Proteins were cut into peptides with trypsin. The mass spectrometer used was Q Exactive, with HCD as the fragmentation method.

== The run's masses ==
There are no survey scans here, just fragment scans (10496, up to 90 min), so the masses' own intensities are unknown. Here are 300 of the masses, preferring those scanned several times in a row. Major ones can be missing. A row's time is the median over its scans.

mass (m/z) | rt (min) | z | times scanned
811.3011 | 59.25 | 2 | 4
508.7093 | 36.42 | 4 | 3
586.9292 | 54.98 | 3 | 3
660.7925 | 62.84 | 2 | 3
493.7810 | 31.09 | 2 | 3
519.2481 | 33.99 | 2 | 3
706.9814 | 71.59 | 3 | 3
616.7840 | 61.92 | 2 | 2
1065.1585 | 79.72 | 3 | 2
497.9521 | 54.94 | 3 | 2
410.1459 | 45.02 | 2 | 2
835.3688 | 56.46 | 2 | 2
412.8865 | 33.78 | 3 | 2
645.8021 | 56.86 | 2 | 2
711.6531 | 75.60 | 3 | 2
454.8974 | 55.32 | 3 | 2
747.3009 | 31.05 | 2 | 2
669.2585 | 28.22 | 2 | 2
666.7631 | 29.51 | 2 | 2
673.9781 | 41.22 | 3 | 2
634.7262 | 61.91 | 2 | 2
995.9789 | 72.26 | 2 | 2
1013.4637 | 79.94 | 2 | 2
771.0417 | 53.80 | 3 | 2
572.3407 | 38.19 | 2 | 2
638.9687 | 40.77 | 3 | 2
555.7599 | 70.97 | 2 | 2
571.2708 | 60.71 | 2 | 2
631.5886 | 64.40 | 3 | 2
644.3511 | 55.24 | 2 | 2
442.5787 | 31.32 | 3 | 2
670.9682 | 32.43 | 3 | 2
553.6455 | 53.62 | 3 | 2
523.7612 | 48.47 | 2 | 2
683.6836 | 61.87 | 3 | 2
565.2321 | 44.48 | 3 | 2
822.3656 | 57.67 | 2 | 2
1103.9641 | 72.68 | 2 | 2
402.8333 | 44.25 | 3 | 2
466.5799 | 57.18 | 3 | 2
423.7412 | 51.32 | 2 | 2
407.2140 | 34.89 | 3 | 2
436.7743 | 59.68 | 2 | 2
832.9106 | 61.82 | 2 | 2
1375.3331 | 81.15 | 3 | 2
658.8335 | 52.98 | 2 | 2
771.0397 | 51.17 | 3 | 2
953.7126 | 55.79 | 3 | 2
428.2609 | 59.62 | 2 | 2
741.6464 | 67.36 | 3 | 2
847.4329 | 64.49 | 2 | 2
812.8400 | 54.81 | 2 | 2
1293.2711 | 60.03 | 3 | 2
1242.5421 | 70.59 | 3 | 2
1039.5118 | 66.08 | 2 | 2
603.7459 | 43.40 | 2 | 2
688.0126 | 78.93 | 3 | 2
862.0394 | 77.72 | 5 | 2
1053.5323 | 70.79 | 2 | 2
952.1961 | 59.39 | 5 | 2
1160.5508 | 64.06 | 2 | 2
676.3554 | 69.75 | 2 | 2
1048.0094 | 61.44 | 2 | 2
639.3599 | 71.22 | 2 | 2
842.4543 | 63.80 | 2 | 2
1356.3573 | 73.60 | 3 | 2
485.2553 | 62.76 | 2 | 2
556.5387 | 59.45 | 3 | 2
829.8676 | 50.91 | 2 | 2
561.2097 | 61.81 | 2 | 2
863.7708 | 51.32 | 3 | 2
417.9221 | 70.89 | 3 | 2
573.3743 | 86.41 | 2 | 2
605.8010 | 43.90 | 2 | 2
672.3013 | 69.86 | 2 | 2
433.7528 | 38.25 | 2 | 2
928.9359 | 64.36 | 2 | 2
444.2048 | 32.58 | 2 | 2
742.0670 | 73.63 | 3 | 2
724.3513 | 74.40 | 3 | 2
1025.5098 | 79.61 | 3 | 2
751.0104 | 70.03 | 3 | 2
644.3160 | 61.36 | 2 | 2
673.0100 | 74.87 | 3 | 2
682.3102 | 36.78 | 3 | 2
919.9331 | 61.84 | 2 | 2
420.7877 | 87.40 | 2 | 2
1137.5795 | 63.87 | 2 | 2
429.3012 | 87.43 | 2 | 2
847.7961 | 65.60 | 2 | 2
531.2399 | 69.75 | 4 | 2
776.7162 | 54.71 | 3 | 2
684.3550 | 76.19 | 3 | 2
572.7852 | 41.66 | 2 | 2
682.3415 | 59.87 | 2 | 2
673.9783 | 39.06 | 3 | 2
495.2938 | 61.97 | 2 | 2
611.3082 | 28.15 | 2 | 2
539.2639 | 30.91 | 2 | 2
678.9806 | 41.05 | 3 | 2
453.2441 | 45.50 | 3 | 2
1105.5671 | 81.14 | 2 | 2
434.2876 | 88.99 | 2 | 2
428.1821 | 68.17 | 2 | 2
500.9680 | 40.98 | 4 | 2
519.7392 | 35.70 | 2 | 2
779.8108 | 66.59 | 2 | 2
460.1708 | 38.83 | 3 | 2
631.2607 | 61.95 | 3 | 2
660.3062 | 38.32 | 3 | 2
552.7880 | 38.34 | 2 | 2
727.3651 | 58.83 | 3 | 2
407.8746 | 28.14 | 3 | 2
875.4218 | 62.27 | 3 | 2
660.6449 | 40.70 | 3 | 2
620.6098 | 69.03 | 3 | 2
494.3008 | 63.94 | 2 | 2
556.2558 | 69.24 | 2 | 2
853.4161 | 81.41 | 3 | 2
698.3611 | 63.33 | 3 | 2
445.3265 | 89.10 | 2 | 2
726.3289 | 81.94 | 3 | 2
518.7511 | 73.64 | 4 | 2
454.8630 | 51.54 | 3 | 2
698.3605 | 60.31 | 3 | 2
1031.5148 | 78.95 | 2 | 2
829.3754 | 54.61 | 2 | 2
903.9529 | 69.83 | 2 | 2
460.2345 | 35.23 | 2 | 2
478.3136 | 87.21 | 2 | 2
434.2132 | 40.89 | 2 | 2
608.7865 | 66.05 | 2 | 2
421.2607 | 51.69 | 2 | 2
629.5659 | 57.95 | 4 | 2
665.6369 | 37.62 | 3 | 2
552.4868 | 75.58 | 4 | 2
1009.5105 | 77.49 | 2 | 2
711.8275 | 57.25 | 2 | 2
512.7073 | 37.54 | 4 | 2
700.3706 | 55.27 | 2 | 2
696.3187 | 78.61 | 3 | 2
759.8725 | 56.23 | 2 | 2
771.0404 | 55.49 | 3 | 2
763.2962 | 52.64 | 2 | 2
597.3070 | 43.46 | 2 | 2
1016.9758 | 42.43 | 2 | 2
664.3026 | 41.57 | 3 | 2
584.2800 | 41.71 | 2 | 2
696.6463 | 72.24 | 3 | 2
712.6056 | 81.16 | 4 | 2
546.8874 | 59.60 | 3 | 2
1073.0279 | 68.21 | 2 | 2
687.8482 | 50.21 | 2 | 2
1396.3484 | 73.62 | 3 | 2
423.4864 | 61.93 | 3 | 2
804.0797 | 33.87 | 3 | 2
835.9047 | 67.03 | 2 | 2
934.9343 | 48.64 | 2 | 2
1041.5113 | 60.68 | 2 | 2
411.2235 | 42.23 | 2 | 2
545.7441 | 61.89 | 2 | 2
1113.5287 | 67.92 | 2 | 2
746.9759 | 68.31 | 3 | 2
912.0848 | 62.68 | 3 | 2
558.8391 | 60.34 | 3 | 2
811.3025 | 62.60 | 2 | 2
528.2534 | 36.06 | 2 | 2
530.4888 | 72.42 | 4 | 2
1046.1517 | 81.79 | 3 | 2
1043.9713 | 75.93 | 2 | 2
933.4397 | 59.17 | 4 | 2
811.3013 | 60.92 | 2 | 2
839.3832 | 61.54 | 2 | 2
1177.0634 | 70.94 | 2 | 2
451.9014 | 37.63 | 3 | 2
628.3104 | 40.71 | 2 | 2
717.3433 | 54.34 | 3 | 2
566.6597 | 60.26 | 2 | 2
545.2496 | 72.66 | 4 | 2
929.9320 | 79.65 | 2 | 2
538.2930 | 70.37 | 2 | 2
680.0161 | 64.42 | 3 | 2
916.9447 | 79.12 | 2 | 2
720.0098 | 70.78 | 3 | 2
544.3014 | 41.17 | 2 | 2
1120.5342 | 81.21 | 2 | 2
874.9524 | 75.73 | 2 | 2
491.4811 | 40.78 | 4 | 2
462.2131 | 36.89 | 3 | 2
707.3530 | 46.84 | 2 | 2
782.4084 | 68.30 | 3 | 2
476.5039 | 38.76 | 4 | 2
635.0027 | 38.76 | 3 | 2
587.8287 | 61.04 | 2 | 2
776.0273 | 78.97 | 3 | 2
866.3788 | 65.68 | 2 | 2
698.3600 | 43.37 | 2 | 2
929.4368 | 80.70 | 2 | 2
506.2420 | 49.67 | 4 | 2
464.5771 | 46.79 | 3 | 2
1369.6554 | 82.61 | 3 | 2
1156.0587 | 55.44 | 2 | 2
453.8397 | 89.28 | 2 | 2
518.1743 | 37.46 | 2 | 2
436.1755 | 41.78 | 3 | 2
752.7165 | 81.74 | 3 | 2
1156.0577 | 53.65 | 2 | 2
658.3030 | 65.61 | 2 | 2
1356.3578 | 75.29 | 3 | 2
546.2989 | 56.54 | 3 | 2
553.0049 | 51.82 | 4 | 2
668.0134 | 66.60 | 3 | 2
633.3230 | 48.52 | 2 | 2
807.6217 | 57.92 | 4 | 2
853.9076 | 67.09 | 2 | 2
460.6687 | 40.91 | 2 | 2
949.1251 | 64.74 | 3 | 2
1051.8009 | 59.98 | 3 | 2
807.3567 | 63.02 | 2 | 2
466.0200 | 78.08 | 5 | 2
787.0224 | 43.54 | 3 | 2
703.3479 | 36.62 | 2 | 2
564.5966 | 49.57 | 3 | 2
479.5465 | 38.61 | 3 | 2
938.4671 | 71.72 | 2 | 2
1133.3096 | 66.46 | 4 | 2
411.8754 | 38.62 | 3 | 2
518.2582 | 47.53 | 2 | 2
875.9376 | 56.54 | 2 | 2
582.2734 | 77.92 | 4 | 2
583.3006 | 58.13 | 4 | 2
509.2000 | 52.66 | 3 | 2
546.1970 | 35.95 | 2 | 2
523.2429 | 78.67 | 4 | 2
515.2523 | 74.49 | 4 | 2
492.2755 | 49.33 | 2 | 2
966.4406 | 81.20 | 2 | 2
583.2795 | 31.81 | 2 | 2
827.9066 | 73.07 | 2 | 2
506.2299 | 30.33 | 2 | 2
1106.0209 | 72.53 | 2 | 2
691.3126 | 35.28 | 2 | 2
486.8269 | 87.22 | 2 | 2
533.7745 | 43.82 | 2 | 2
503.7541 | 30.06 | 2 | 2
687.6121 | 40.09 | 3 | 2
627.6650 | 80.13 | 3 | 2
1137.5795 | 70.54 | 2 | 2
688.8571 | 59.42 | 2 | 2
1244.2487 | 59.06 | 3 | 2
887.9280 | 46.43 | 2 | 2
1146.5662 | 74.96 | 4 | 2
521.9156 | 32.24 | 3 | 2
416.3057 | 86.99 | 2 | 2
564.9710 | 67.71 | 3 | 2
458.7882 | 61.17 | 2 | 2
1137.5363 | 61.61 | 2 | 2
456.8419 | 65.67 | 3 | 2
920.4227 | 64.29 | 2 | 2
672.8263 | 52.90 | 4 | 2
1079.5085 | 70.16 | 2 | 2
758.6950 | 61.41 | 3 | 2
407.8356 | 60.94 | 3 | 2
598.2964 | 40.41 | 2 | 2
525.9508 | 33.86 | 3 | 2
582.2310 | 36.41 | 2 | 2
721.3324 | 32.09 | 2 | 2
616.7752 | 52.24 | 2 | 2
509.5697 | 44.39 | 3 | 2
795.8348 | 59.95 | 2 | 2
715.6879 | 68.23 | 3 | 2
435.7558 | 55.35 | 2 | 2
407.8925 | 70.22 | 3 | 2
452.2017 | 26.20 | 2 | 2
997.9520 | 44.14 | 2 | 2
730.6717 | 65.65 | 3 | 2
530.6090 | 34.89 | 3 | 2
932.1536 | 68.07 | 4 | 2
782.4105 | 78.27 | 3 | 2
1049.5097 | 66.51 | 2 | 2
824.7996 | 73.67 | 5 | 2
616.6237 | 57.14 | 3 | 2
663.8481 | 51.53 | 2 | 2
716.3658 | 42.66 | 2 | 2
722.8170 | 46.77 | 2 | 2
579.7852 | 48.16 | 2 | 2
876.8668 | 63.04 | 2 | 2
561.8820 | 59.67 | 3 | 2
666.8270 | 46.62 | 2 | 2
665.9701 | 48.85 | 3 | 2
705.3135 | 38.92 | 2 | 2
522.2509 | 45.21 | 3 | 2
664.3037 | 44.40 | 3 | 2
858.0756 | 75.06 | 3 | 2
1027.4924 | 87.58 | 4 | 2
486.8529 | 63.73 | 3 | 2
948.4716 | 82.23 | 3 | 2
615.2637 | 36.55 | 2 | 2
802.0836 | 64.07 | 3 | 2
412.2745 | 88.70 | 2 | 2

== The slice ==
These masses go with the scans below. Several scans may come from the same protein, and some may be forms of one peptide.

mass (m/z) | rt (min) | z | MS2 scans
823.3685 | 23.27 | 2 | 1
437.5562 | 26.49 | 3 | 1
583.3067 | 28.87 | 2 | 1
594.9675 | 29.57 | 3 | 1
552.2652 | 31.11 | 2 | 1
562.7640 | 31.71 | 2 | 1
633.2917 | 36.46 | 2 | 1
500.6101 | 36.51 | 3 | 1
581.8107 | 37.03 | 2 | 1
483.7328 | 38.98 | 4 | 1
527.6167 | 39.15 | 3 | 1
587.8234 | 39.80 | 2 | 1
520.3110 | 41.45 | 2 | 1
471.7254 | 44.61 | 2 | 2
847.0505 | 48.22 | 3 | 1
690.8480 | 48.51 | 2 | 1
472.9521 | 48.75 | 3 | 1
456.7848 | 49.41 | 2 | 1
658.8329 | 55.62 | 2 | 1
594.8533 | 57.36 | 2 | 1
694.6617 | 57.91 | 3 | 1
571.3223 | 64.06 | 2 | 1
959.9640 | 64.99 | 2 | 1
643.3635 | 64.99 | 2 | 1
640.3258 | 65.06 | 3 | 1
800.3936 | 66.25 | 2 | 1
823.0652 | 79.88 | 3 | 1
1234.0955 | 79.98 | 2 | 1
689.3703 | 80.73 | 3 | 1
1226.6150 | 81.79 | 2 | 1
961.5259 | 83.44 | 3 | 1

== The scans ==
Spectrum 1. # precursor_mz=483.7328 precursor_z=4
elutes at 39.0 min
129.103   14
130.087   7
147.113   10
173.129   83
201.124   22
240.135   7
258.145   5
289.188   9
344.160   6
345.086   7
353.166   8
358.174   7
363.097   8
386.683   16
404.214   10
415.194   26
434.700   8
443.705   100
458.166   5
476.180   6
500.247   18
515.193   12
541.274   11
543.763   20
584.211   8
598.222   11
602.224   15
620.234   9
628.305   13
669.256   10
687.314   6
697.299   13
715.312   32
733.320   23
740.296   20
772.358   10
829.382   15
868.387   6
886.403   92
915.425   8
Identified fragments:
147.113 → y(1)+ +K
289.188 → y(3)+ +AA
404.214 → y(4)+ +D
541.274 → y(5)+ +H
628.305 → y(6)+ +S
358.174 → y(7)++ +S
772.358 → y(8)+ +G
386.683 → y(8)++
829.382 → y(9)+ +G
415.194 → y(9)++
886.403 → y(10)+ +G
443.705 → y(10)++
500.247 → y(11)++ +I
543.763 → y(12)++ +S
258.145 → b(2)+ +EK
620.234 → b(5)+ +C(cam)DS
733.320 → b(6)+ +I
129.103 → y(1)-H2O+
130.087 → y(1)-NH3+
201.124 → y(2)-NH3+
868.387 → y(10)-H2O+
434.700 → y(10)-H2O++
240.135 → b(2)-H2O+
515.193 → b(4)-H2O+
602.224 → b(5)-H2O+
715.312 → b(6)-H2O+
915.425 → b(8)-H2O+
345.086 → int. C(cam)DS-H2O
363.097 → int. C(cam)DS
476.180 → int. C(cam)DSI
Candidates, best first: {"EKC(cam)DSIISIGGGSSHDAAK": "near certain"}

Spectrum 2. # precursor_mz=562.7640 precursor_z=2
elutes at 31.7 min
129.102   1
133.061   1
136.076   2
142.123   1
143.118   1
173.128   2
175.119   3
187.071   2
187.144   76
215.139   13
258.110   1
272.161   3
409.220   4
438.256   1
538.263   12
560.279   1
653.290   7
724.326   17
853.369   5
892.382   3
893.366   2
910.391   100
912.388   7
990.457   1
Identified fragments:
175.119 → y(1)+ +R
409.220 → y(3)+ +YA
538.263 → y(4)+ +E
653.290 → y(5)+ +D
724.326 → y(6)+ +A
853.369 → y(7)+ +E
910.391 → y(8)+ +G
215.139 → b(2)+ +TI
272.161 → b(3)+ +G
892.382 → y(8)-H2O+
893.366 → y(8)-NH3+
187.144 → a(2)+
187.071 → int. GE
258.110 → int. GEA
136.076 → imm. Y
Candidates, best first: {"TIGEADEYAR": "near certain"}

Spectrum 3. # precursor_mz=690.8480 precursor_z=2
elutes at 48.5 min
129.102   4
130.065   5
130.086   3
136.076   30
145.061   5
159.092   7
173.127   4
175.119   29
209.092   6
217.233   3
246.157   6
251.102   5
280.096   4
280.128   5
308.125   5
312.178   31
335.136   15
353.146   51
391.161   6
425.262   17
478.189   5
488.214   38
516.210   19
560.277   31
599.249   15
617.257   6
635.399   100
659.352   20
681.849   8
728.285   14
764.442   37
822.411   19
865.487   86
Identified fragments:
175.119 → y(1)+ +R
312.178 → y(2)+ +H
425.262 → y(3)+ +L
635.399 → y(5)+ +PI
764.442 → y(6)+ +E
865.487 → y(7)+ +T
209.092 → b(2)+ +(pyro)-QP
353.146 → b(4)+ +SG
516.210 → b(5)+ +Y
617.257 → b(6)+ +T
335.136 → b(4)-H2O+
599.249 → b(6)-H2O+
728.285 → b(7)-H2O+
488.214 → a(5)+
681.849 → precursor-H2O++
145.061 → int. SG
308.125 → int. SGY
136.076 → imm. Y
Candidates, best first: {"(pyro)-QPSGYTEPILHR": "near certain"}

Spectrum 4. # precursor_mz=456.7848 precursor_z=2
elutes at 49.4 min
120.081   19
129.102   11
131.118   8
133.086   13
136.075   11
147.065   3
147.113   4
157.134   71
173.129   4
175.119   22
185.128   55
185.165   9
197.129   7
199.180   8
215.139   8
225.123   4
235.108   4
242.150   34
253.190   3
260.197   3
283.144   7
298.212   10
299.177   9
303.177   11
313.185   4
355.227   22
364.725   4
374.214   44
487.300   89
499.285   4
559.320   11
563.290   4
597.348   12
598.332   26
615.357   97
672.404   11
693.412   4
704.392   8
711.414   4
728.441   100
Identified fragments:
175.119 → y(1)+ +R
303.177 → y(2)+ +Q
374.214 → y(3)+ +A
487.300 → y(4)+ +L
615.357 → y(5)+ +Q
728.441 → y(6)+ +L
364.725 → y(6)++
185.128 → b(2)+ +AL
298.212 → b(3)+ +L
598.332 → y(5)-NH3+
711.414 → y(6)-NH3+
157.134 → a(2)+
242.150 → int. LQ
313.185 → int. QLA
Candidates, best first: {"ALLQLAQR": "near certain"}

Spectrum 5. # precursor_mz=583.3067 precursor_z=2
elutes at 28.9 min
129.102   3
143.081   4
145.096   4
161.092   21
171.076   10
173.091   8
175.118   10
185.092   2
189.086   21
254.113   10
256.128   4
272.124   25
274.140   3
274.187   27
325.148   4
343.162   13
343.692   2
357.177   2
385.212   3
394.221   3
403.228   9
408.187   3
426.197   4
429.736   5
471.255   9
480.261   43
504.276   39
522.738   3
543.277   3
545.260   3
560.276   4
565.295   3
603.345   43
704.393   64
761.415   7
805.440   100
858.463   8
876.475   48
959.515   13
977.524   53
Identified fragments:
175.118 → y(1)+ +R
274.187 → y(2)+ +V
403.228 → y(3)+ +E
504.276 → y(4)+ +T
603.345 → y(5)+ +V
704.393 → y(6)+ +T
805.440 → y(7)+ +T
876.475 → y(8)+ +A
977.524 → y(9)+ +T
189.086 → b(2)+ +TS
343.692 → y(6)-H2O++
394.221 → y(7)-H2O++
858.463 → y(8)-H2O+
429.736 → y(8)-H2O++
959.515 → y(9)-H2O+
480.261 → y(9)-H2O++
171.076 → b(2)-H2O+
272.124 → b(3)-H2O+
343.162 → b(4)-H2O+
545.260 → b(6)-H2O+
161.092 → a(2)+
145.096 → int. TA-CO
173.091 → int. TA
256.128 → int. TAT-H2O
274.140 → int. TAT
Candidates, best first: {"TSTATTVTEVR": "near certain"}

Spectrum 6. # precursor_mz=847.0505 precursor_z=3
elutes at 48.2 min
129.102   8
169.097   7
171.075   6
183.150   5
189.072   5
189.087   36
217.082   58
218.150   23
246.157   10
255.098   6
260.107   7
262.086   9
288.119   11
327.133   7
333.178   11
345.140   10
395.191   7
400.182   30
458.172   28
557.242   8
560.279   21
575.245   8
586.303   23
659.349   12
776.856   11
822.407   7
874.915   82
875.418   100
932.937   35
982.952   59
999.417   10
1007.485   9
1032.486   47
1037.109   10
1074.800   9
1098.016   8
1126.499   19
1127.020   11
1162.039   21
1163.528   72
Identified fragments:
218.150 → y(2)+ +AK
333.178 → y(3)+ +D
1163.528 → y(11)+
776.856 → y(14)++ +TC(cam)K
874.915 → y(16)++ +PV
982.952 → y(18)++ +TD
1032.486 → y(19)++ +V
1098.016 → y(20)++ +M
1162.039 → y(22)++ +AG
217.082 → b(2)+ +SE
288.119 → b(3)+ +A
345.140 → b(4)+ +G
575.245 → b(6)+ +MV
129.102 → y(1)-H2O+
327.133 → b(4)-H2O+
458.172 → b(5)-H2O+
557.242 → b(6)-H2O+
189.087 → a(2)+
260.107 → int. AGM
262.086 → int. TC(cam)
586.303 → int. PVTC(cam)K
875.418 → y(16)++ M+1
Candidates, best first: {"SEAGMVTDPVTC(cam)KPTDTMGEVDAK": "very likely"}

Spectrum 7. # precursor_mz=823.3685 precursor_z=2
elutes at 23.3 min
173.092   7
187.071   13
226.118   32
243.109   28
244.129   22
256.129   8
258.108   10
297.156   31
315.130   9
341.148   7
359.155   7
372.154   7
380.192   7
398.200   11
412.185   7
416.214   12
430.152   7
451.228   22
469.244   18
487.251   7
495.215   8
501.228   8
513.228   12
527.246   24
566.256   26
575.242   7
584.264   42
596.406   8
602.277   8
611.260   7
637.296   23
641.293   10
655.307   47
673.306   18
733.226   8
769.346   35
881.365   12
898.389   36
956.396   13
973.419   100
Identified fragments:
575.242 → y(5)+
973.419 → y(9)+
244.129 → b(3)+ +AAT
416.214 → b(5)+ +AT
487.251 → b(6)+ +A
602.277 → b(7)+ +D
187.071 → y(2)-H2O+
315.130 → y(3)-H2O+
430.152 → y(4)-NH3+
956.396 → y(9)-NH3+
226.118 → b(3)-H2O+
297.156 → b(4)-H2O+
398.200 → b(5)-H2O+
469.244 → b(6)-H2O+
584.264 → b(7)-H2O+
655.307 → b(8)-H2O+
173.092 → int. AT
243.109 → int. QN
258.108 → int. EQ
341.148 → int. TEQ-H2O
359.155 → int. TEQ
527.246 → int. PATEQ
641.293 → int. PATEQN
Candidates, best first: {"AATATADAPATEQNQEG": "very likely"}

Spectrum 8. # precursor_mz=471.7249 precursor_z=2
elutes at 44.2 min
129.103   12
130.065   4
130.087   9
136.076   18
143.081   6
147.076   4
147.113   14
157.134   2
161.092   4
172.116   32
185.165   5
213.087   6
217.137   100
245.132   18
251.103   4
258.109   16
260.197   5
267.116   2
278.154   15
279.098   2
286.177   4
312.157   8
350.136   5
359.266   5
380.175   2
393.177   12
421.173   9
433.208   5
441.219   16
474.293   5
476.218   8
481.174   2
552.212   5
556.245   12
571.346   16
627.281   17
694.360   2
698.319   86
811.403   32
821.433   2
Identified fragments:
147.113 → y(1)+ +K
278.154 → y(2)+ +M
441.219 → y(3)+ +Y
556.245 → y(4)+ +D
627.281 → y(5)+ +A
698.319 → y(6)+ +A
811.403 → y(7)+ +L
245.132 → b(2)+ +ML
129.103 → y(1)-H2O+
130.087 → y(1)-NH3+
217.137 → a(2)+
143.081 → int. AA
251.103 → int. DY-CO
258.109 → int. AAD
279.098 → int. DY
350.136 → int. ADY
421.173 → int. AADY
481.174 → int. ADYM
136.076 → imm. Y
Candidates, best first: {"MLAADYMK": "near certain"}

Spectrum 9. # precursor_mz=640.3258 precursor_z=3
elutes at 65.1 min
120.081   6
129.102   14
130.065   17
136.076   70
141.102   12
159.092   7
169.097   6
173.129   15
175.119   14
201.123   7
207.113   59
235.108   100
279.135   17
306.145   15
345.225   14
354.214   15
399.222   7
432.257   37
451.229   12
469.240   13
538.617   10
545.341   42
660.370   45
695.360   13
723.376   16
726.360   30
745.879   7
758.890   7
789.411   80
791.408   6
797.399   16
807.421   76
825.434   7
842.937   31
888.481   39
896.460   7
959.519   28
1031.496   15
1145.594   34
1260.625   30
Identified fragments:
175.119 → y(1)+ +R
345.225 → y(3)+ +GL
432.257 → y(4)+ +S
545.341 → y(5)+ +L
660.370 → y(6)+ +D
789.411 → y(7)+ +E
888.481 → y(8)+ +V
959.519 → y(9)+ +A
1145.594 → y(10)+ +W
1260.625 → y(11)+ +D
723.376 → y(13)++ +GK
758.890 → y(14)++ +A
807.421 → y(15)++ +P
538.617 → y(15)+++
842.937 → y(16)++ +A
235.108 → b(2)+ +YA
306.145 → b(3)+ +A
1031.496 → b(10)+
207.113 → a(2)+
141.102 → int. AP-CO
169.097 → int. AP
173.129 → int. LS-CO
201.123 → int. LS
354.214 → int. PAGK
469.240 → int. PAGKD
136.076 → imm. Y
159.092 → imm. W
Candidates, best first: {"YAAPAGKDWAVEDLSGLR": "near certain"}

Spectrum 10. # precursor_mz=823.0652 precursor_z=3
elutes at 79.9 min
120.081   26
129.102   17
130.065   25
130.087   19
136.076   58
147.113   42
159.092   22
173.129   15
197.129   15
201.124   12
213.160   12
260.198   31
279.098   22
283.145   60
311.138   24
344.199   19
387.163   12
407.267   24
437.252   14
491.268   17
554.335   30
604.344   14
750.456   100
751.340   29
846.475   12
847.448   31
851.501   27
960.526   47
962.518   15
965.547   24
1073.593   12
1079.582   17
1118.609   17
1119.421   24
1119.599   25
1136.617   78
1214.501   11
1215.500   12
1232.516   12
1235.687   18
Identified fragments:
147.113 → y(1)+ +K
260.198 → y(2)+ +I
407.267 → y(3)+ +F
554.335 → y(4)+ +F
750.456 → y(6)+ +PV
851.501 → y(7)+ +T
965.547 → y(8)+ +N
1079.582 → y(9)+ +N
1136.617 → y(10)+ +G
1235.687 → y(11)+ +V
311.138 → b(2)+ +FY
1119.421 → b(9)+
1232.516 → b(10)+ +L
129.102 → y(1)-H2O+
130.087 → y(1)-NH3+
1118.609 → y(10)-H2O+
1119.599 → y(10)-NH3+
1214.501 → b(10)-H2O+
1215.500 → b(10)-NH3+
283.145 → a(2)+
197.129 → int. PV
213.160 → int. LV
279.098 → int. YD
344.199 → int. PVF
387.163 → int. GNNT
491.268 → int. PVFF
120.081 → imm. F
136.076 → imm. Y
Candidates, best first: {"FYTEEGNYDLVGNNTPVFFIK": "near certain"}

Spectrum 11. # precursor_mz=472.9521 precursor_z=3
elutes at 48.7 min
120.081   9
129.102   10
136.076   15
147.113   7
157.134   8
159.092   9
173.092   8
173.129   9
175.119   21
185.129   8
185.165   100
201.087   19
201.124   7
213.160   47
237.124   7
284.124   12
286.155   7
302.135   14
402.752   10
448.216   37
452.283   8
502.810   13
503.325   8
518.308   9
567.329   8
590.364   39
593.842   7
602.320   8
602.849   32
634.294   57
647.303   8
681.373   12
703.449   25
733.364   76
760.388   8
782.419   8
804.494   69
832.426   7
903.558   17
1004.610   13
Identified fragments:
175.119 → y(1)+ +R
503.325 → y(4)+ +SLK
590.364 → y(5)+ +S
703.449 → y(6)+ +I
804.494 → y(7)+ +T
402.752 → y(7)++
903.558 → y(8)+ +V
452.283 → y(8)++
1004.610 → y(9)+ +T
502.810 → y(9)++
567.329 → y(10)++ +E
602.849 → y(11)++ +A
213.160 → b(2)+ +VI
593.842 → y(11)-H2O++
185.165 → a(2)+
157.134 → int. IA-CO
173.092 → int. AE-CO
173.129 → int. TV-CO
185.129 → int. IA
201.087 → int. AE
201.124 → int. TV
284.124 → int. AET-H2O
302.135 → int. AET
Candidates, best first: {"VIAETVTISSLKR": "near certain"}

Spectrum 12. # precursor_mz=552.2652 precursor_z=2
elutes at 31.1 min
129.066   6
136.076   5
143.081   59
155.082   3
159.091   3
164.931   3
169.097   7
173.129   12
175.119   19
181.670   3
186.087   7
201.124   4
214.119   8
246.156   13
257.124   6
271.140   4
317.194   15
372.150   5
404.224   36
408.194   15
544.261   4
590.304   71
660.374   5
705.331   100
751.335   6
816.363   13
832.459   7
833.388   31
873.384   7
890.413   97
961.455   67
Identified fragments:
175.119 → y(1)+ +R
246.156 → y(2)+ +A
317.194 → y(3)+ +A
404.224 → y(4)+ +S
590.304 → y(5)+ +W
705.331 → y(6)+ +D
833.388 → y(7)+ +Q
890.413 → y(8)+ +G
961.455 → y(9)+ +A
143.081 → b(2)+ +AA
214.119 → b(3)+ +A
271.140 → b(4)+ +G
816.363 → y(7)-NH3+
408.194 → y(7)-H2O++
873.384 → y(8)-NH3+
129.066 → int. AG
186.087 → int. GQ
257.124 → int. AGQ
372.150 → int. AGQD
159.091 → imm. W
Candidates, best first: {"AAAGQDWSAAR": "near certain"}

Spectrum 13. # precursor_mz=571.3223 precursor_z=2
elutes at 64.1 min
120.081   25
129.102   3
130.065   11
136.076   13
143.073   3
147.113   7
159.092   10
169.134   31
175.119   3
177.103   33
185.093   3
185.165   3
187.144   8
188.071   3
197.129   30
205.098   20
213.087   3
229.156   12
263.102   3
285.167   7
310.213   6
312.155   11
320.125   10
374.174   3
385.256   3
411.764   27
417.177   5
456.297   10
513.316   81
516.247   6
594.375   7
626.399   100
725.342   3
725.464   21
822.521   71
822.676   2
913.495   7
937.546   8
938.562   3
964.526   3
Identified fragments:
229.156 → y(2)+ +PL
385.256 → y(3)+ +R
456.297 → y(4)+ +A
513.316 → y(5)+ +G
626.399 → y(6)+ +L
725.464 → y(7)+ +V
822.521 → y(8)+ +P
411.764 → y(8)++
937.546 → y(9)+ +D
205.098 → b(2)+ +GF
320.125 → b(3)+ +D
417.177 → b(4)+ +P
516.247 → b(5)+ +V
913.495 → b(9)+
177.103 → a(2)+
169.134 → int. PV-CO
185.093 → int. DP-CO
197.129 → int. PV
213.087 → int. DP
263.102 → int. FD
285.167 → int. GAR
310.213 → int. PVL
312.155 → int. DPV
594.375 → int. PVLGAR
120.081 → imm. F
Candidates, best first: {"GFDPVLGARPL": "near certain"}

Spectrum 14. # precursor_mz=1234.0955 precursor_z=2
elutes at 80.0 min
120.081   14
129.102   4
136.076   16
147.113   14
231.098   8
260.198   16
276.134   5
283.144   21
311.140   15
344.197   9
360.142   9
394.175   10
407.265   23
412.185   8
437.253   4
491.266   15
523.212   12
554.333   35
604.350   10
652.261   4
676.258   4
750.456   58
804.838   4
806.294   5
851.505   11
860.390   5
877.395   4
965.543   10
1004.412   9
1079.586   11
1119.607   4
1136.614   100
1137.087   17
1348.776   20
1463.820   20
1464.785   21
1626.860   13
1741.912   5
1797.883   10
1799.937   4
The same neutral mass as scan 10, in a different charge state and at about the same time. The peaks in common include that scan's y(2)+, y(3)+, y(4)+, y(6)+, y(7)+, y(8)+, y(9)+ and y(10)+.
Identified fragments:
147.113 → y(1)+ +K
260.198 → y(2)+ +I
407.265 → y(3)+ +F
554.333 → y(4)+ +F
750.456 → y(6)+ +PV
851.505 → y(7)+ +T
965.543 → y(8)+ +N
1079.586 → y(9)+ +N
1136.614 → y(10)+ +G
1348.776 → y(12)+ +LV
1626.860 → y(14)+ +YD
311.140 → b(2)+ +FY
412.185 → b(3)+ +T
1004.412 → b(8)+
129.102 → y(1)-H2O+
394.175 → b(3)-H2O+
523.212 → b(4)-H2O+
652.261 → b(5)-H2O+
283.144 → a(2)+
231.098 → int. TE
344.197 → int. PVF
360.142 → int. TEE
491.266 → int. PVFF
604.350 → int. PVFFI
120.081 → imm. F
136.076 → imm. Y
Candidates, best first: {"FYTEEGNYDLVGNNTPVFFIK": "near certain"}

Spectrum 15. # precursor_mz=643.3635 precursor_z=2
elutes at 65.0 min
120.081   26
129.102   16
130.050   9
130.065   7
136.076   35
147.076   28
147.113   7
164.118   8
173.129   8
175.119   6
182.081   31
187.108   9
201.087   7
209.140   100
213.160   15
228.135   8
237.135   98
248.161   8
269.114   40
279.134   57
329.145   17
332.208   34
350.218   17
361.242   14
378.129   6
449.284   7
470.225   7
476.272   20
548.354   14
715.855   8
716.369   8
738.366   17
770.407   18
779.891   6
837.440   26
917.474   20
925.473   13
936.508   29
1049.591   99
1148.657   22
Identified fragments:
147.113 → y(1)+ +K
248.161 → y(2)+ +T
361.242 → y(3)+ +L
476.272 → y(4)+ +D
738.366 → y(6)+ +FD
837.440 → y(7)+ +V
936.508 → y(8)+ +V
1049.591 → y(9)+ +L
1148.657 → y(10)+ +V
237.135 → b(2)+ +HV
350.218 → b(3)+ +L
449.284 → b(4)+ +V
548.354 → b(5)+ +V
925.473 → b(8)+ +FDD
129.102 → y(1)-H2O+
332.208 → b(3)-H2O+
209.140 → a(2)+
213.160 → int. VL
378.129 → int. FDD
120.081 → imm. F
Candidates, best first: {"HVLVVFDDLTK": "near certain"}

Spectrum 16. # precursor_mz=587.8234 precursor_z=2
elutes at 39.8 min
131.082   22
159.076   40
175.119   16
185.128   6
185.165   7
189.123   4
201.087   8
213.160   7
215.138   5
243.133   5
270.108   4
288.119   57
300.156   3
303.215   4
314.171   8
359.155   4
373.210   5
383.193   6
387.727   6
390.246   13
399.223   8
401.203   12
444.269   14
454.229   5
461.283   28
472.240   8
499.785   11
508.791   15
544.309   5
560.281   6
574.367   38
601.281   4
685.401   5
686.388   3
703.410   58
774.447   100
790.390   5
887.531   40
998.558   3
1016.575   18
Identified fragments:
175.119 → y(1)+ +R
303.215 → y(2)+ +K
390.246 → y(3)+ +S
461.283 → y(4)+ +A
574.367 → y(5)+ +L
703.410 → y(6)+ +E
774.447 → y(7)+ +A
387.727 → y(7)++
887.531 → y(8)+ +L
444.269 → y(8)++
1016.575 → y(9)+ +E
508.791 → y(9)++
544.309 → y(10)++ +A
159.076 → b(2)+ +SA
288.119 → b(3)+ +E
401.203 → b(4)+ +L
472.240 → b(5)+ +A
601.281 → b(6)+ +E
685.401 → y(6)-H2O+
686.388 → y(6)-NH3+
998.558 → y(9)-H2O+
499.785 → y(9)-H2O++
270.108 → b(3)-H2O+
383.193 → b(4)-H2O+
454.229 → b(5)-H2O+
131.082 → a(2)+
373.210 → a(4)+
185.128 → int. LA
201.087 → int. AE
215.138 → int. EL-CO
243.133 → int. EL
314.171 → int. AEL
Candidates, best first: {"SAELAELASKR": "near certain"}

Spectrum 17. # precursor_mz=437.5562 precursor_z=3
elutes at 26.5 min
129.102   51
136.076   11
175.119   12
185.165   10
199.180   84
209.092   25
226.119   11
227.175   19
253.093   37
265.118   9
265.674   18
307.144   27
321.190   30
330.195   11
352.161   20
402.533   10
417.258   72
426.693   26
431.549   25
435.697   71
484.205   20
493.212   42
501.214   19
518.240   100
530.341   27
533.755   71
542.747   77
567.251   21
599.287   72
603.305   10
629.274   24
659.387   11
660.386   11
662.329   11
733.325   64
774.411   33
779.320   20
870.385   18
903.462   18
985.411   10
Identified fragments:
307.144 → y(2)+ +C(cam)K
518.240 → y(4)+ +PN
733.325 → y(6)+ +SQ
870.385 → y(7)+ +H
435.697 → y(7)++
985.411 → y(8)+ +D
493.212 → y(8)++
542.747 → y(9)++ +V
599.287 → y(10)++ +L
227.175 → b(2)+ +LL
129.102 → y(1)-H2O+
501.214 → y(4)-NH3+
629.274 → y(5)-NH3+
426.693 → y(7)-H2O++
484.205 → y(8)-H2O++
199.180 → a(2)+
431.549 → precursor-H2O+++
226.119 → int. QP
253.093 → int. DH
352.161 → int. VDH
Candidates, best first: {"LLVDHSQPNC(cam)K": "near certain"}

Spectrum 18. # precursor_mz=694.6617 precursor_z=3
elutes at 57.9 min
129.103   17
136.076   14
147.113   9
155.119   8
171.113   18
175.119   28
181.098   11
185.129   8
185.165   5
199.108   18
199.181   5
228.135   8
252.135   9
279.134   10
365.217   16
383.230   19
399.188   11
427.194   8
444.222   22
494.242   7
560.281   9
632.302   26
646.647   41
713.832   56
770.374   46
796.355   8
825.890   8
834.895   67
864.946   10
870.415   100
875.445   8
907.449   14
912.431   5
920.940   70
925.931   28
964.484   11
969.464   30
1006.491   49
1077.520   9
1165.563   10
Identified fragments:
175.119 → y(1)+ +R
444.222 → y(4)+ +PGD
494.242 → y(8)++
632.302 → y(10)++ +FE
713.832 → y(11)++ +Y
770.374 → y(12)++ +L
834.895 → y(13)++ +E
870.415 → y(14)++ +A
920.940 → y(15)++ +T
969.464 → y(16)++ +P
646.647 → y(16)+++
427.194 → y(4)-NH3+
825.890 → y(13)-H2O++
912.431 → y(15)-NH3++
171.113 → int. PT-CO
181.098 → int. PT-H2O
199.108 → int. PT
399.188 → int. PTAE
136.076 → imm. Y
Candidates, best first: {"GSPTAELYFENC(cam)RIPGDR": "near certain"}

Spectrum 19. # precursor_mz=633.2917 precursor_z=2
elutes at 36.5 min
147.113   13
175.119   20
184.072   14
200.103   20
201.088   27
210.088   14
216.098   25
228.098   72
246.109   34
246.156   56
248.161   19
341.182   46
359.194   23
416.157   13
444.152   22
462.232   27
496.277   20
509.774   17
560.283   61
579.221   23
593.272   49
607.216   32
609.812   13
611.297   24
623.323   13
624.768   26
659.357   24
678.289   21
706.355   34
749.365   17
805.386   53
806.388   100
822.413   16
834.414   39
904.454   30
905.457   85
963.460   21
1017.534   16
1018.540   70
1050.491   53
Identified fragments:
175.119 → y(1)+ +R
246.156 → y(2)+ +A
462.232 → y(4)+ +SE
593.272 → y(5)+ +M
706.355 → y(6)+ +L
834.414 → y(7)+ +Q
963.460 → y(8)+ +E
1050.491 → y(9)+ +S
216.098 → b(2)+ +TN
Candidates, best first: {"TNSEQLMSEAR": "near certain"}

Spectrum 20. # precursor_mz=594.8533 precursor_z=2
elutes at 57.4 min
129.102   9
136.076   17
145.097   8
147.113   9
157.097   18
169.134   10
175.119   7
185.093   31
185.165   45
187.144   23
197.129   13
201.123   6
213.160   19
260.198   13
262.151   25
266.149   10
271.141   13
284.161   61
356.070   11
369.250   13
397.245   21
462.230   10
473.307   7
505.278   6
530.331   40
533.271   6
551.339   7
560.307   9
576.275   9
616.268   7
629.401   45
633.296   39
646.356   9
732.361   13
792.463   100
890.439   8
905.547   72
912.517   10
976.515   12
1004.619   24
Identified fragments:
147.113 → y(1)+ +K
260.198 → y(2)+ +I
473.307 → y(5)+ +GGV
530.331 → y(6)+ +G
629.401 → y(7)+ +V
792.463 → y(8)+ +Y
905.547 → y(9)+ +L
1004.619 → y(10)+ +V
551.339 → y(11)++ +P
185.093 → b(2)+ +SP
284.161 → b(3)+ +V
397.245 → b(4)+ +L
560.307 → b(5)+ +Y
129.102 → y(1)-H2O+
266.149 → b(3)-H2O+
157.097 → a(2)+
369.250 → a(4)+
169.134 → int. PV-CO
185.165 → int. VL-CO
197.129 → int. PV
213.160 → int. VL
271.141 → int. VGGG
136.076 → imm. Y
Candidates, best first: {"SPVLYVGGGVIK": "near certain"}

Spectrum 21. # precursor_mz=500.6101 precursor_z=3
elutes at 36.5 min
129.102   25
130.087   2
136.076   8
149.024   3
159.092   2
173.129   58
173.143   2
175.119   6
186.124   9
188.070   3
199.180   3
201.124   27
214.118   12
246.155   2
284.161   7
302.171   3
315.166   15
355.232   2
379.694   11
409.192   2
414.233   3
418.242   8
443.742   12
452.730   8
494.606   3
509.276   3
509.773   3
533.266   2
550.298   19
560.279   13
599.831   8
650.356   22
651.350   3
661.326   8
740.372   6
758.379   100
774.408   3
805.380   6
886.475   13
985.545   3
Identified fragments:
175.119 → y(1)+ +R
246.155 → y(2)+ +A
418.242 → y(4)+ +AT
533.266 → y(5)+ +D
661.326 → y(7)+ +GA
758.379 → y(8)+ +P
379.694 → y(8)++
886.475 → y(9)+ +K
443.742 → y(9)++
985.545 → y(10)+ +V
550.298 → y(11)++ +N
599.831 → y(12)++ +V
650.356 → y(13)++ +T
201.124 → b(2)+ +SI
302.171 → b(3)+ +T
740.372 → y(8)-H2O+
284.161 → b(3)-H2O+
173.129 → a(2)+
494.606 → precursor-H2O+++
186.124 → int. VN-CO
214.118 → int. VN
315.166 → int. TVN
414.233 → int. TVNV
Candidates, best first: {"SITVNVKPGADATAR": "toss-up", "SLTVNVKPGADATAR": "toss-up"}

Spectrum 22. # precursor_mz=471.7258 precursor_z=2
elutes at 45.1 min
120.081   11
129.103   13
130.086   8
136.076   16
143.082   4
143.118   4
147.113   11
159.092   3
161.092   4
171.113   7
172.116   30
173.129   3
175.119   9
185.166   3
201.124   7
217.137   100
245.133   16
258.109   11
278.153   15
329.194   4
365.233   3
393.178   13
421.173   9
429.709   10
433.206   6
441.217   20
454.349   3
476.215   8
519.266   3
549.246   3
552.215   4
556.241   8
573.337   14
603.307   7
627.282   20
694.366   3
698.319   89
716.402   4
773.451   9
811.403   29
Same precursor as scan 8. Recurring here: scan 8's b(2)+, y(1)+, y(2)+, y(3)+, y(4)+, y(5)+, y(6)+ and y(7)+.
Identified fragments:
147.113 → y(1)+ +K
278.153 → y(2)+ +M
441.217 → y(3)+ +Y
556.241 → y(4)+ +D
627.282 → y(5)+ +A
698.319 → y(6)+ +A
811.403 → y(7)+ +L
245.133 → b(2)+ +ML
129.103 → y(1)-H2O+
130.086 → y(1)-NH3+
217.137 → a(2)+
143.082 → int. AA
258.109 → int. AAD
421.173 → int. AADY
136.076 → imm. Y
Candidates, best first: {"MLAADYMK": "near certain"}

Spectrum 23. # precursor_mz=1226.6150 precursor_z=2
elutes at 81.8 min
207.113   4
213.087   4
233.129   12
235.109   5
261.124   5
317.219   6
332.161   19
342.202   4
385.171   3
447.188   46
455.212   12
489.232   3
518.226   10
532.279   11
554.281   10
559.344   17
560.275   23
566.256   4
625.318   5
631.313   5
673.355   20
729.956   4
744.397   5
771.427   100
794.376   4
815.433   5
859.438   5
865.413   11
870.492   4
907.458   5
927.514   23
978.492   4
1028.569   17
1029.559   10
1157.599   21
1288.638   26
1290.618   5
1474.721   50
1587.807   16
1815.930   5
Identified fragments:
317.219 → y(3)+ +VAK
559.344 → y(5)+ +LE
771.427 → y(7)+ +PD
870.492 → y(8)+ +V
927.514 → y(9)+ +G
1028.569 → y(10)+ +T
1157.599 → y(11)+ +E
1288.638 → y(12)+ +M
1474.721 → y(13)+ +W
1587.807 → y(14)+ +I
1815.930 → y(16)+ +DL
235.109 → b(2)+ +AY
566.256 → b(5)+ +APY
865.413 → b(8)+ +ADL
978.492 → b(9)+ +I
207.113 → a(2)+
213.087 → int. PD
233.129 → int. PY-CO
261.124 → int. PY
332.161 → int. YAP
342.202 → int. DLI
447.188 → int. PYAD
455.212 → int. PDLE
554.281 → int. PDLEV
560.275 → int. PYADL
625.318 → int. PDLEVA
673.355 → int. PYADLI
Candidates, best first: {"AYAPYADLIWMETGVPDLEVAK": "near certain"}

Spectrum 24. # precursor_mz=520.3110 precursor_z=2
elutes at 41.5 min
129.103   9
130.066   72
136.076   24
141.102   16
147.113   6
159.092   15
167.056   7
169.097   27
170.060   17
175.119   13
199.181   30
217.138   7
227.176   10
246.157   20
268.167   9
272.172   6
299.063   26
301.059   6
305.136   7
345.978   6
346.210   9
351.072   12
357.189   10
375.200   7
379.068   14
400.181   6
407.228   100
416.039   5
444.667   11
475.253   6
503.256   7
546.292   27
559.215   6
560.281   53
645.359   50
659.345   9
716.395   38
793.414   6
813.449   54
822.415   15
Identified fragments:
147.113 → y(1)+ +K
346.210 → y(4)+ +GAA
475.253 → y(5)+ +E
546.292 → y(6)+ +A
645.359 → y(7)+ +V
716.395 → y(8)+ +A
813.449 → y(9)+ +P
407.228 → y(9)++
227.176 → b(2)+ +LL
129.103 → y(1)-H2O+
199.181 → a(2)+
141.102 → int. PA-CO
169.097 → int. PA
268.167 → int. PAV
Candidates, best first: {"LLPAVAEGAAK": "near certain"}

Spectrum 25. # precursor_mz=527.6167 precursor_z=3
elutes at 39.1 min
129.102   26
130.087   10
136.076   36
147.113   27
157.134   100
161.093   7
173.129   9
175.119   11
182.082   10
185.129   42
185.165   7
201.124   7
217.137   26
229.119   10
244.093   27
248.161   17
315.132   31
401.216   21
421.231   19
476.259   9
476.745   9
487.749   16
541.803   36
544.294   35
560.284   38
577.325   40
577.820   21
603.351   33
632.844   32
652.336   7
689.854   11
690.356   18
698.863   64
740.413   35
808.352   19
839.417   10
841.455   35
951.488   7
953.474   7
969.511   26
Identified fragments:
147.113 → y(1)+ +K
248.161 → y(2)+ +T
603.351 → y(7)+
740.413 → y(8)+ +H
421.231 → y(9)++ +T
969.511 → y(10)+ +Q
541.803 → y(11)++ +I
577.325 → y(12)++ +A
698.863 → y(14)++ +DQ
185.129 → b(2)+ +AL
841.455 → b(8)+
129.102 → y(1)-H2O+
130.087 → y(1)-NH3+
201.124 → y(4)-NH3++
951.488 → y(10)-H2O+
476.259 → y(10)-H2O++
476.745 → y(10)-NH3++
632.844 → y(13)-NH3++
689.854 → y(14)-H2O++
690.356 → y(14)-NH3++
157.134 → a(2)+
229.119 → int. LD
244.093 → int. DQ
315.132 → int. DQA
Candidates, best first: {"ALDQAIQTHGGAGLTK": "near certain"}

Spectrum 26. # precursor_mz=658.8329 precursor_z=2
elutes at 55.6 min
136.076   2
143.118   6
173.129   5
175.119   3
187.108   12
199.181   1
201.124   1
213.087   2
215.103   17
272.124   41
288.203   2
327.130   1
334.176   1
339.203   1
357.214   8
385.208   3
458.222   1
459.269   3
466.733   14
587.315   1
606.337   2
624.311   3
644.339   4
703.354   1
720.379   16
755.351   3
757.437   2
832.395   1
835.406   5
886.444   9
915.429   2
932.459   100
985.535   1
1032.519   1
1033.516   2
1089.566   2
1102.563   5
Identified fragments:
175.119 → y(1)+ +R
459.269 → y(4)+ +GQV
606.337 → y(5)+ +F
720.379 → y(6)+ +N
835.406 → y(7)+ +D
932.459 → y(8)+ +P
466.733 → y(8)++
1102.563 → y(10)+ +GI
215.103 → b(2)+ +DV
272.124 → b(3)+ +G
385.208 → b(4)+ +I
915.429 → b(9)+
703.354 → y(6)-NH3+
458.222 → y(8)-NH3++
187.108 → a(2)+
357.214 → a(4)+
213.087 → int. PD
327.130 → int. PDN
Candidates, best first: {"DVGIPDNFGQVR": "near certain"}

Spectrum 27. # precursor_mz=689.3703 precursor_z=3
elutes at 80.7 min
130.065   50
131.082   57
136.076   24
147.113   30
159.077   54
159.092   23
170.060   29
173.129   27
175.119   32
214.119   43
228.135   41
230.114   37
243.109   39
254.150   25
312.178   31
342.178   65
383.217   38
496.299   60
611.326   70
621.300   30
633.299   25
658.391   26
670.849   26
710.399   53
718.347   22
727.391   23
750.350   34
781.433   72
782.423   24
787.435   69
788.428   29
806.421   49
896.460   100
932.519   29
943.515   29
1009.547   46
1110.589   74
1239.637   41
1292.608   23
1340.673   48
Identified fragments:
175.119 → y(1)+ +R
312.178 → y(2)+ +H
383.217 → y(3)+ +A
496.299 → y(4)+ +L
611.326 → y(5)+ +D
710.399 → y(6)+ +V
781.433 → y(7)+ +A
896.460 → y(8)+ +D
1009.547 → y(9)+ +L
1110.589 → y(10)+ +T
1239.637 → y(11)+ +E
1340.673 → y(12)+ +T
670.849 → y(12)++
727.391 → y(13)++ +L
806.421 → y(15)++ +GT
214.119 → b(2)+ +VN
342.178 → b(3)+ +Q
131.082 → int. GT-CO
159.077 → int. GT
243.109 → int. NQ
Candidates, best first: {"VNQIGTLTETLDAVDLAHR": "near certain"}

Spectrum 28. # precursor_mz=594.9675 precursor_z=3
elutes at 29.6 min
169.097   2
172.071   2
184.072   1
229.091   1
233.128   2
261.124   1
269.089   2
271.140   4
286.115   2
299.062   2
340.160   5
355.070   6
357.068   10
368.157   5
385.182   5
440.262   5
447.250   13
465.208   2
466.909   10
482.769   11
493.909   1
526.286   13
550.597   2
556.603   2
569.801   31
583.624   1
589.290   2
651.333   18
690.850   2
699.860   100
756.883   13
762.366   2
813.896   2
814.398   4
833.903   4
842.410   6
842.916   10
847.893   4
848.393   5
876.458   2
Identified fragments:
440.262 → y(4)+
447.250 → y(8)++
482.769 → y(9)++ +A
526.286 → y(10)++ +S
569.801 → y(11)++ +S
651.333 → y(12)++ +Y
699.860 → y(13)++ +P
756.883 → y(14)++ +N
813.896 → y(15)++ +N
842.410 → y(16)++ +G
271.140 → b(3)+ +VGN
385.182 → b(4)+ +N
690.850 → y(13)-H2O++
833.903 → y(16)-NH3++
368.157 → b(4)-NH3+
465.208 → b(5)-NH3+
589.290 → precursor-NH3+++
169.097 → int. AP
172.071 → int. GN
229.091 → int. NN
233.128 → int. PY-CO
261.124 → int. PY
286.115 → int. GNN
842.916 → y(16)++ M+1
Candidates, best first: {"VGNNPYSSAPAERPAPR": "near certain"}

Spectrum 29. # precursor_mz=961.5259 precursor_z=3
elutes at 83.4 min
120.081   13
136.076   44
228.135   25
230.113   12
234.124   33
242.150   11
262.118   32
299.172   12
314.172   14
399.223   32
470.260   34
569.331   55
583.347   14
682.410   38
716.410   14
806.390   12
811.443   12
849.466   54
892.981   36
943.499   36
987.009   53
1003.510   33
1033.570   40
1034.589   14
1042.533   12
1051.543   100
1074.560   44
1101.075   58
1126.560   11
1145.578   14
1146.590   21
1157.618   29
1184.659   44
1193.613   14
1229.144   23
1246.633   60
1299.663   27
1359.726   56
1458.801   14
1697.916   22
Identified fragments:
716.410 → y(7)+
1003.510 → y(10)+ +GTE
1074.560 → y(11)+ +A
1145.578 → y(12)+ +A
1246.633 → y(13)+ +T
1359.726 → y(14)+ +I
1458.801 → y(15)+ +V
1697.916 → y(18)+ +PAA
849.466 → y(18)++
892.981 → y(19)++ +S
943.499 → y(20)++ +T
987.009 → y(21)++ +S
1051.543 → y(22)++ +E
1101.075 → y(23)++ +V
1157.618 → y(24)++ +L
314.172 → b(3)+ +VDV
569.331 → b(6)+ +LAA
682.410 → b(7)+ +L
1042.533 → y(22)-H2O++
228.135 → int. VAG
230.113 → int. AGT
242.150 → int. AAV
399.223 → int. DVLA
Candidates, best first: {"VDVLAALVESTSPAAVITAAGTEGKEVAGR": "very likely"}

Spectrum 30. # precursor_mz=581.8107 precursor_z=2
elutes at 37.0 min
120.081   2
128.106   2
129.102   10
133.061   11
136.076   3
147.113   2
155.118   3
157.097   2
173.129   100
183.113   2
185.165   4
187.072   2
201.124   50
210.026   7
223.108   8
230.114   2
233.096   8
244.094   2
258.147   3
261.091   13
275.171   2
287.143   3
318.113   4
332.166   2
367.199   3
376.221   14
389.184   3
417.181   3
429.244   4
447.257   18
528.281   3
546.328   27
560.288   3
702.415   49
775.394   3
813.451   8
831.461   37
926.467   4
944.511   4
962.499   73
Identified fragments:
147.113 → y(1)+ +K
275.171 → y(2)+ +Q
376.221 → y(3)+ +T
447.257 → y(4)+ +A
546.328 → y(5)+ +V
702.415 → y(7)+ +GV
831.461 → y(8)+ +E
962.499 → y(9)+ +M
201.124 → b(2)+ +TV
332.166 → b(3)+ +M
129.102 → y(1)-H2O+
258.147 → y(2)-NH3+
429.244 → y(4)-H2O+
813.451 → y(8)-H2O+
183.113 → b(2)-H2O+
173.129 → a(2)+
157.097 → int. GV
187.072 → int. EG
230.114 → int. TQ
233.096 → int. ME-CO
261.091 → int. ME
318.113 → int. MEG
417.181 → int. VMEG
Candidates, best first: {"TVMEGVVATQK": "near certain"}

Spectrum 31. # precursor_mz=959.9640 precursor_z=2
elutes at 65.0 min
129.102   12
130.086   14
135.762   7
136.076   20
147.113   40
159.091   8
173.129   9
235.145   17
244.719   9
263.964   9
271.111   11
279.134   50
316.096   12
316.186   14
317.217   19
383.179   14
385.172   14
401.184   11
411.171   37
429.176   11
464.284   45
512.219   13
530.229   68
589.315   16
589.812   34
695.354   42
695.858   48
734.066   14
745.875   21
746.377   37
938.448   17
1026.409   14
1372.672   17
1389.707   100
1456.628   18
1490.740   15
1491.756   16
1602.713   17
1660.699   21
Identified fragments:
147.113 → y(1)+ +K
317.217 → y(3)+ +GL
464.284 → y(4)+ +F
589.315 → y(10)++
1389.707 → y(12)+ +PD
695.354 → y(12)++
1490.740 → y(13)+ +T
745.875 → y(13)++
316.096 → b(3)+ +C(pyrocam)AT
429.176 → b(4)+ +I
530.229 → b(5)+ +T
1602.713 → b(14)+
129.102 → y(1)-H2O+
130.086 → y(1)-NH3+
1372.672 → y(12)-NH3+
411.171 → b(4)-H2O+
512.219 → b(5)-H2O+
401.184 → a(4)+
316.186 → int. TIT
695.858 → y(12)++ M+1
746.377 → y(13)++ M+1
1491.756 → y(13)+ M+1
Candidates, best first: {"C(pyrocam)ATITPDEARVEEFGLK": "toss-up"}

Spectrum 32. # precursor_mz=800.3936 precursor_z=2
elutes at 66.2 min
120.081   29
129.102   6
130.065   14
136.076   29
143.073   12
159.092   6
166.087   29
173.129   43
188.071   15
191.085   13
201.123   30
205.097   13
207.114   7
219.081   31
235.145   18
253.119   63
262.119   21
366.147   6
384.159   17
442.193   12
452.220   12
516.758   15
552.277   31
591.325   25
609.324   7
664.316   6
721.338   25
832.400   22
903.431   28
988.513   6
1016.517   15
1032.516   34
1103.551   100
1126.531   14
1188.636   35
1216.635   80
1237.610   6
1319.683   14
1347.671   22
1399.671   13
Identified fragments:
166.087 → y(1)+ +F
253.119 → y(2)+ +S
384.159 → y(3)+ +M
1399.671 → y(13)+
201.123 → b(2)+ +TV
591.325 → b(5)+ +YAR
1032.516 → b(10)+
516.758 → b(10)++
1103.551 → b(11)+ +A
552.277 → b(11)++
1216.635 → b(12)+ +I
1347.671 → b(13)+ +M
366.147 → y(3)-H2O+
173.129 → a(2)+
1188.636 → a(12)+
1319.683 → a(13)+
191.085 → int. MS-CO
219.081 → int. MS
442.193 → int. PGTAD
120.081 → imm. F
136.076 → imm. Y
Candidates, best first: {"TVYARPGTADAIMSF": "near certain"}

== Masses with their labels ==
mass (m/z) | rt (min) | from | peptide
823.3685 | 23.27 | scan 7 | AATATADAPATEQNQEG
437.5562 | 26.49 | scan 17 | LLVDHSQPNC(cam)K
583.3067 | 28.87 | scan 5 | TSTATTVTEVR
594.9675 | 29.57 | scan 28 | VGNNPYSSAPAERPAPR
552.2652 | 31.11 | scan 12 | AAAGQDWSAAR
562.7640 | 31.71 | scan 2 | TIGEADEYAR
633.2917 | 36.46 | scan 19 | TNSEQLMSEAR
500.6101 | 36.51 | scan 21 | SITVNVKPGADATAR (I or L uncertain)
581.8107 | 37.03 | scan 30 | TVMEGVVATQK
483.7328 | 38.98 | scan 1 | EKC(cam)DSIISIGGGSSHDAAK
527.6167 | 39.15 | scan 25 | ALDQAIQTHGGAGLTK
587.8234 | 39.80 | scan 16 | SAELAELASKR
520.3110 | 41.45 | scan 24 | LLPAVAEGAAK
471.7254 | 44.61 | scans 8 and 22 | MLAADYMK
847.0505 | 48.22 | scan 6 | SEAGMVTDPVTC(cam)KPTDTMGEVDAK
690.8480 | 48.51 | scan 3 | (pyro)-QPSGYTEPILHR
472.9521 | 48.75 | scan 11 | VIAETVTISSLKR
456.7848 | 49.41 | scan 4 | ALLQLAQR
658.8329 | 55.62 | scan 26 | DVGIPDNFGQVR
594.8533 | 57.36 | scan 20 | SPVLYVGGGVIK
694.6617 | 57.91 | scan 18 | GSPTAELYFENC(cam)RIPGDR
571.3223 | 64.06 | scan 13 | GFDPVLGARPL
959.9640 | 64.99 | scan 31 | C(pyrocam)ATITPDEARVEEFGLK (only a guess)
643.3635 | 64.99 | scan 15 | HVLVVFDDLTK
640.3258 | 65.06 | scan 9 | YAAPAGKDWAVEDLSGLR
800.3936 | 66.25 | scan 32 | TVYARPGTADAIMSF
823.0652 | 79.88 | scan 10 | FYTEEGNYDLVGNNTPVFFIK
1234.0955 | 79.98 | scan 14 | FYTEEGNYDLVGNNTPVFFIK
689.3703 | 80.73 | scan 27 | VNQIGTLTETLDAVDLAHR
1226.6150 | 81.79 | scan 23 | AYAPYADLIWMETGVPDLEVAK
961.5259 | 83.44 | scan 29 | VDVLAALVESTSPAAVITAAGTEGKEVAGR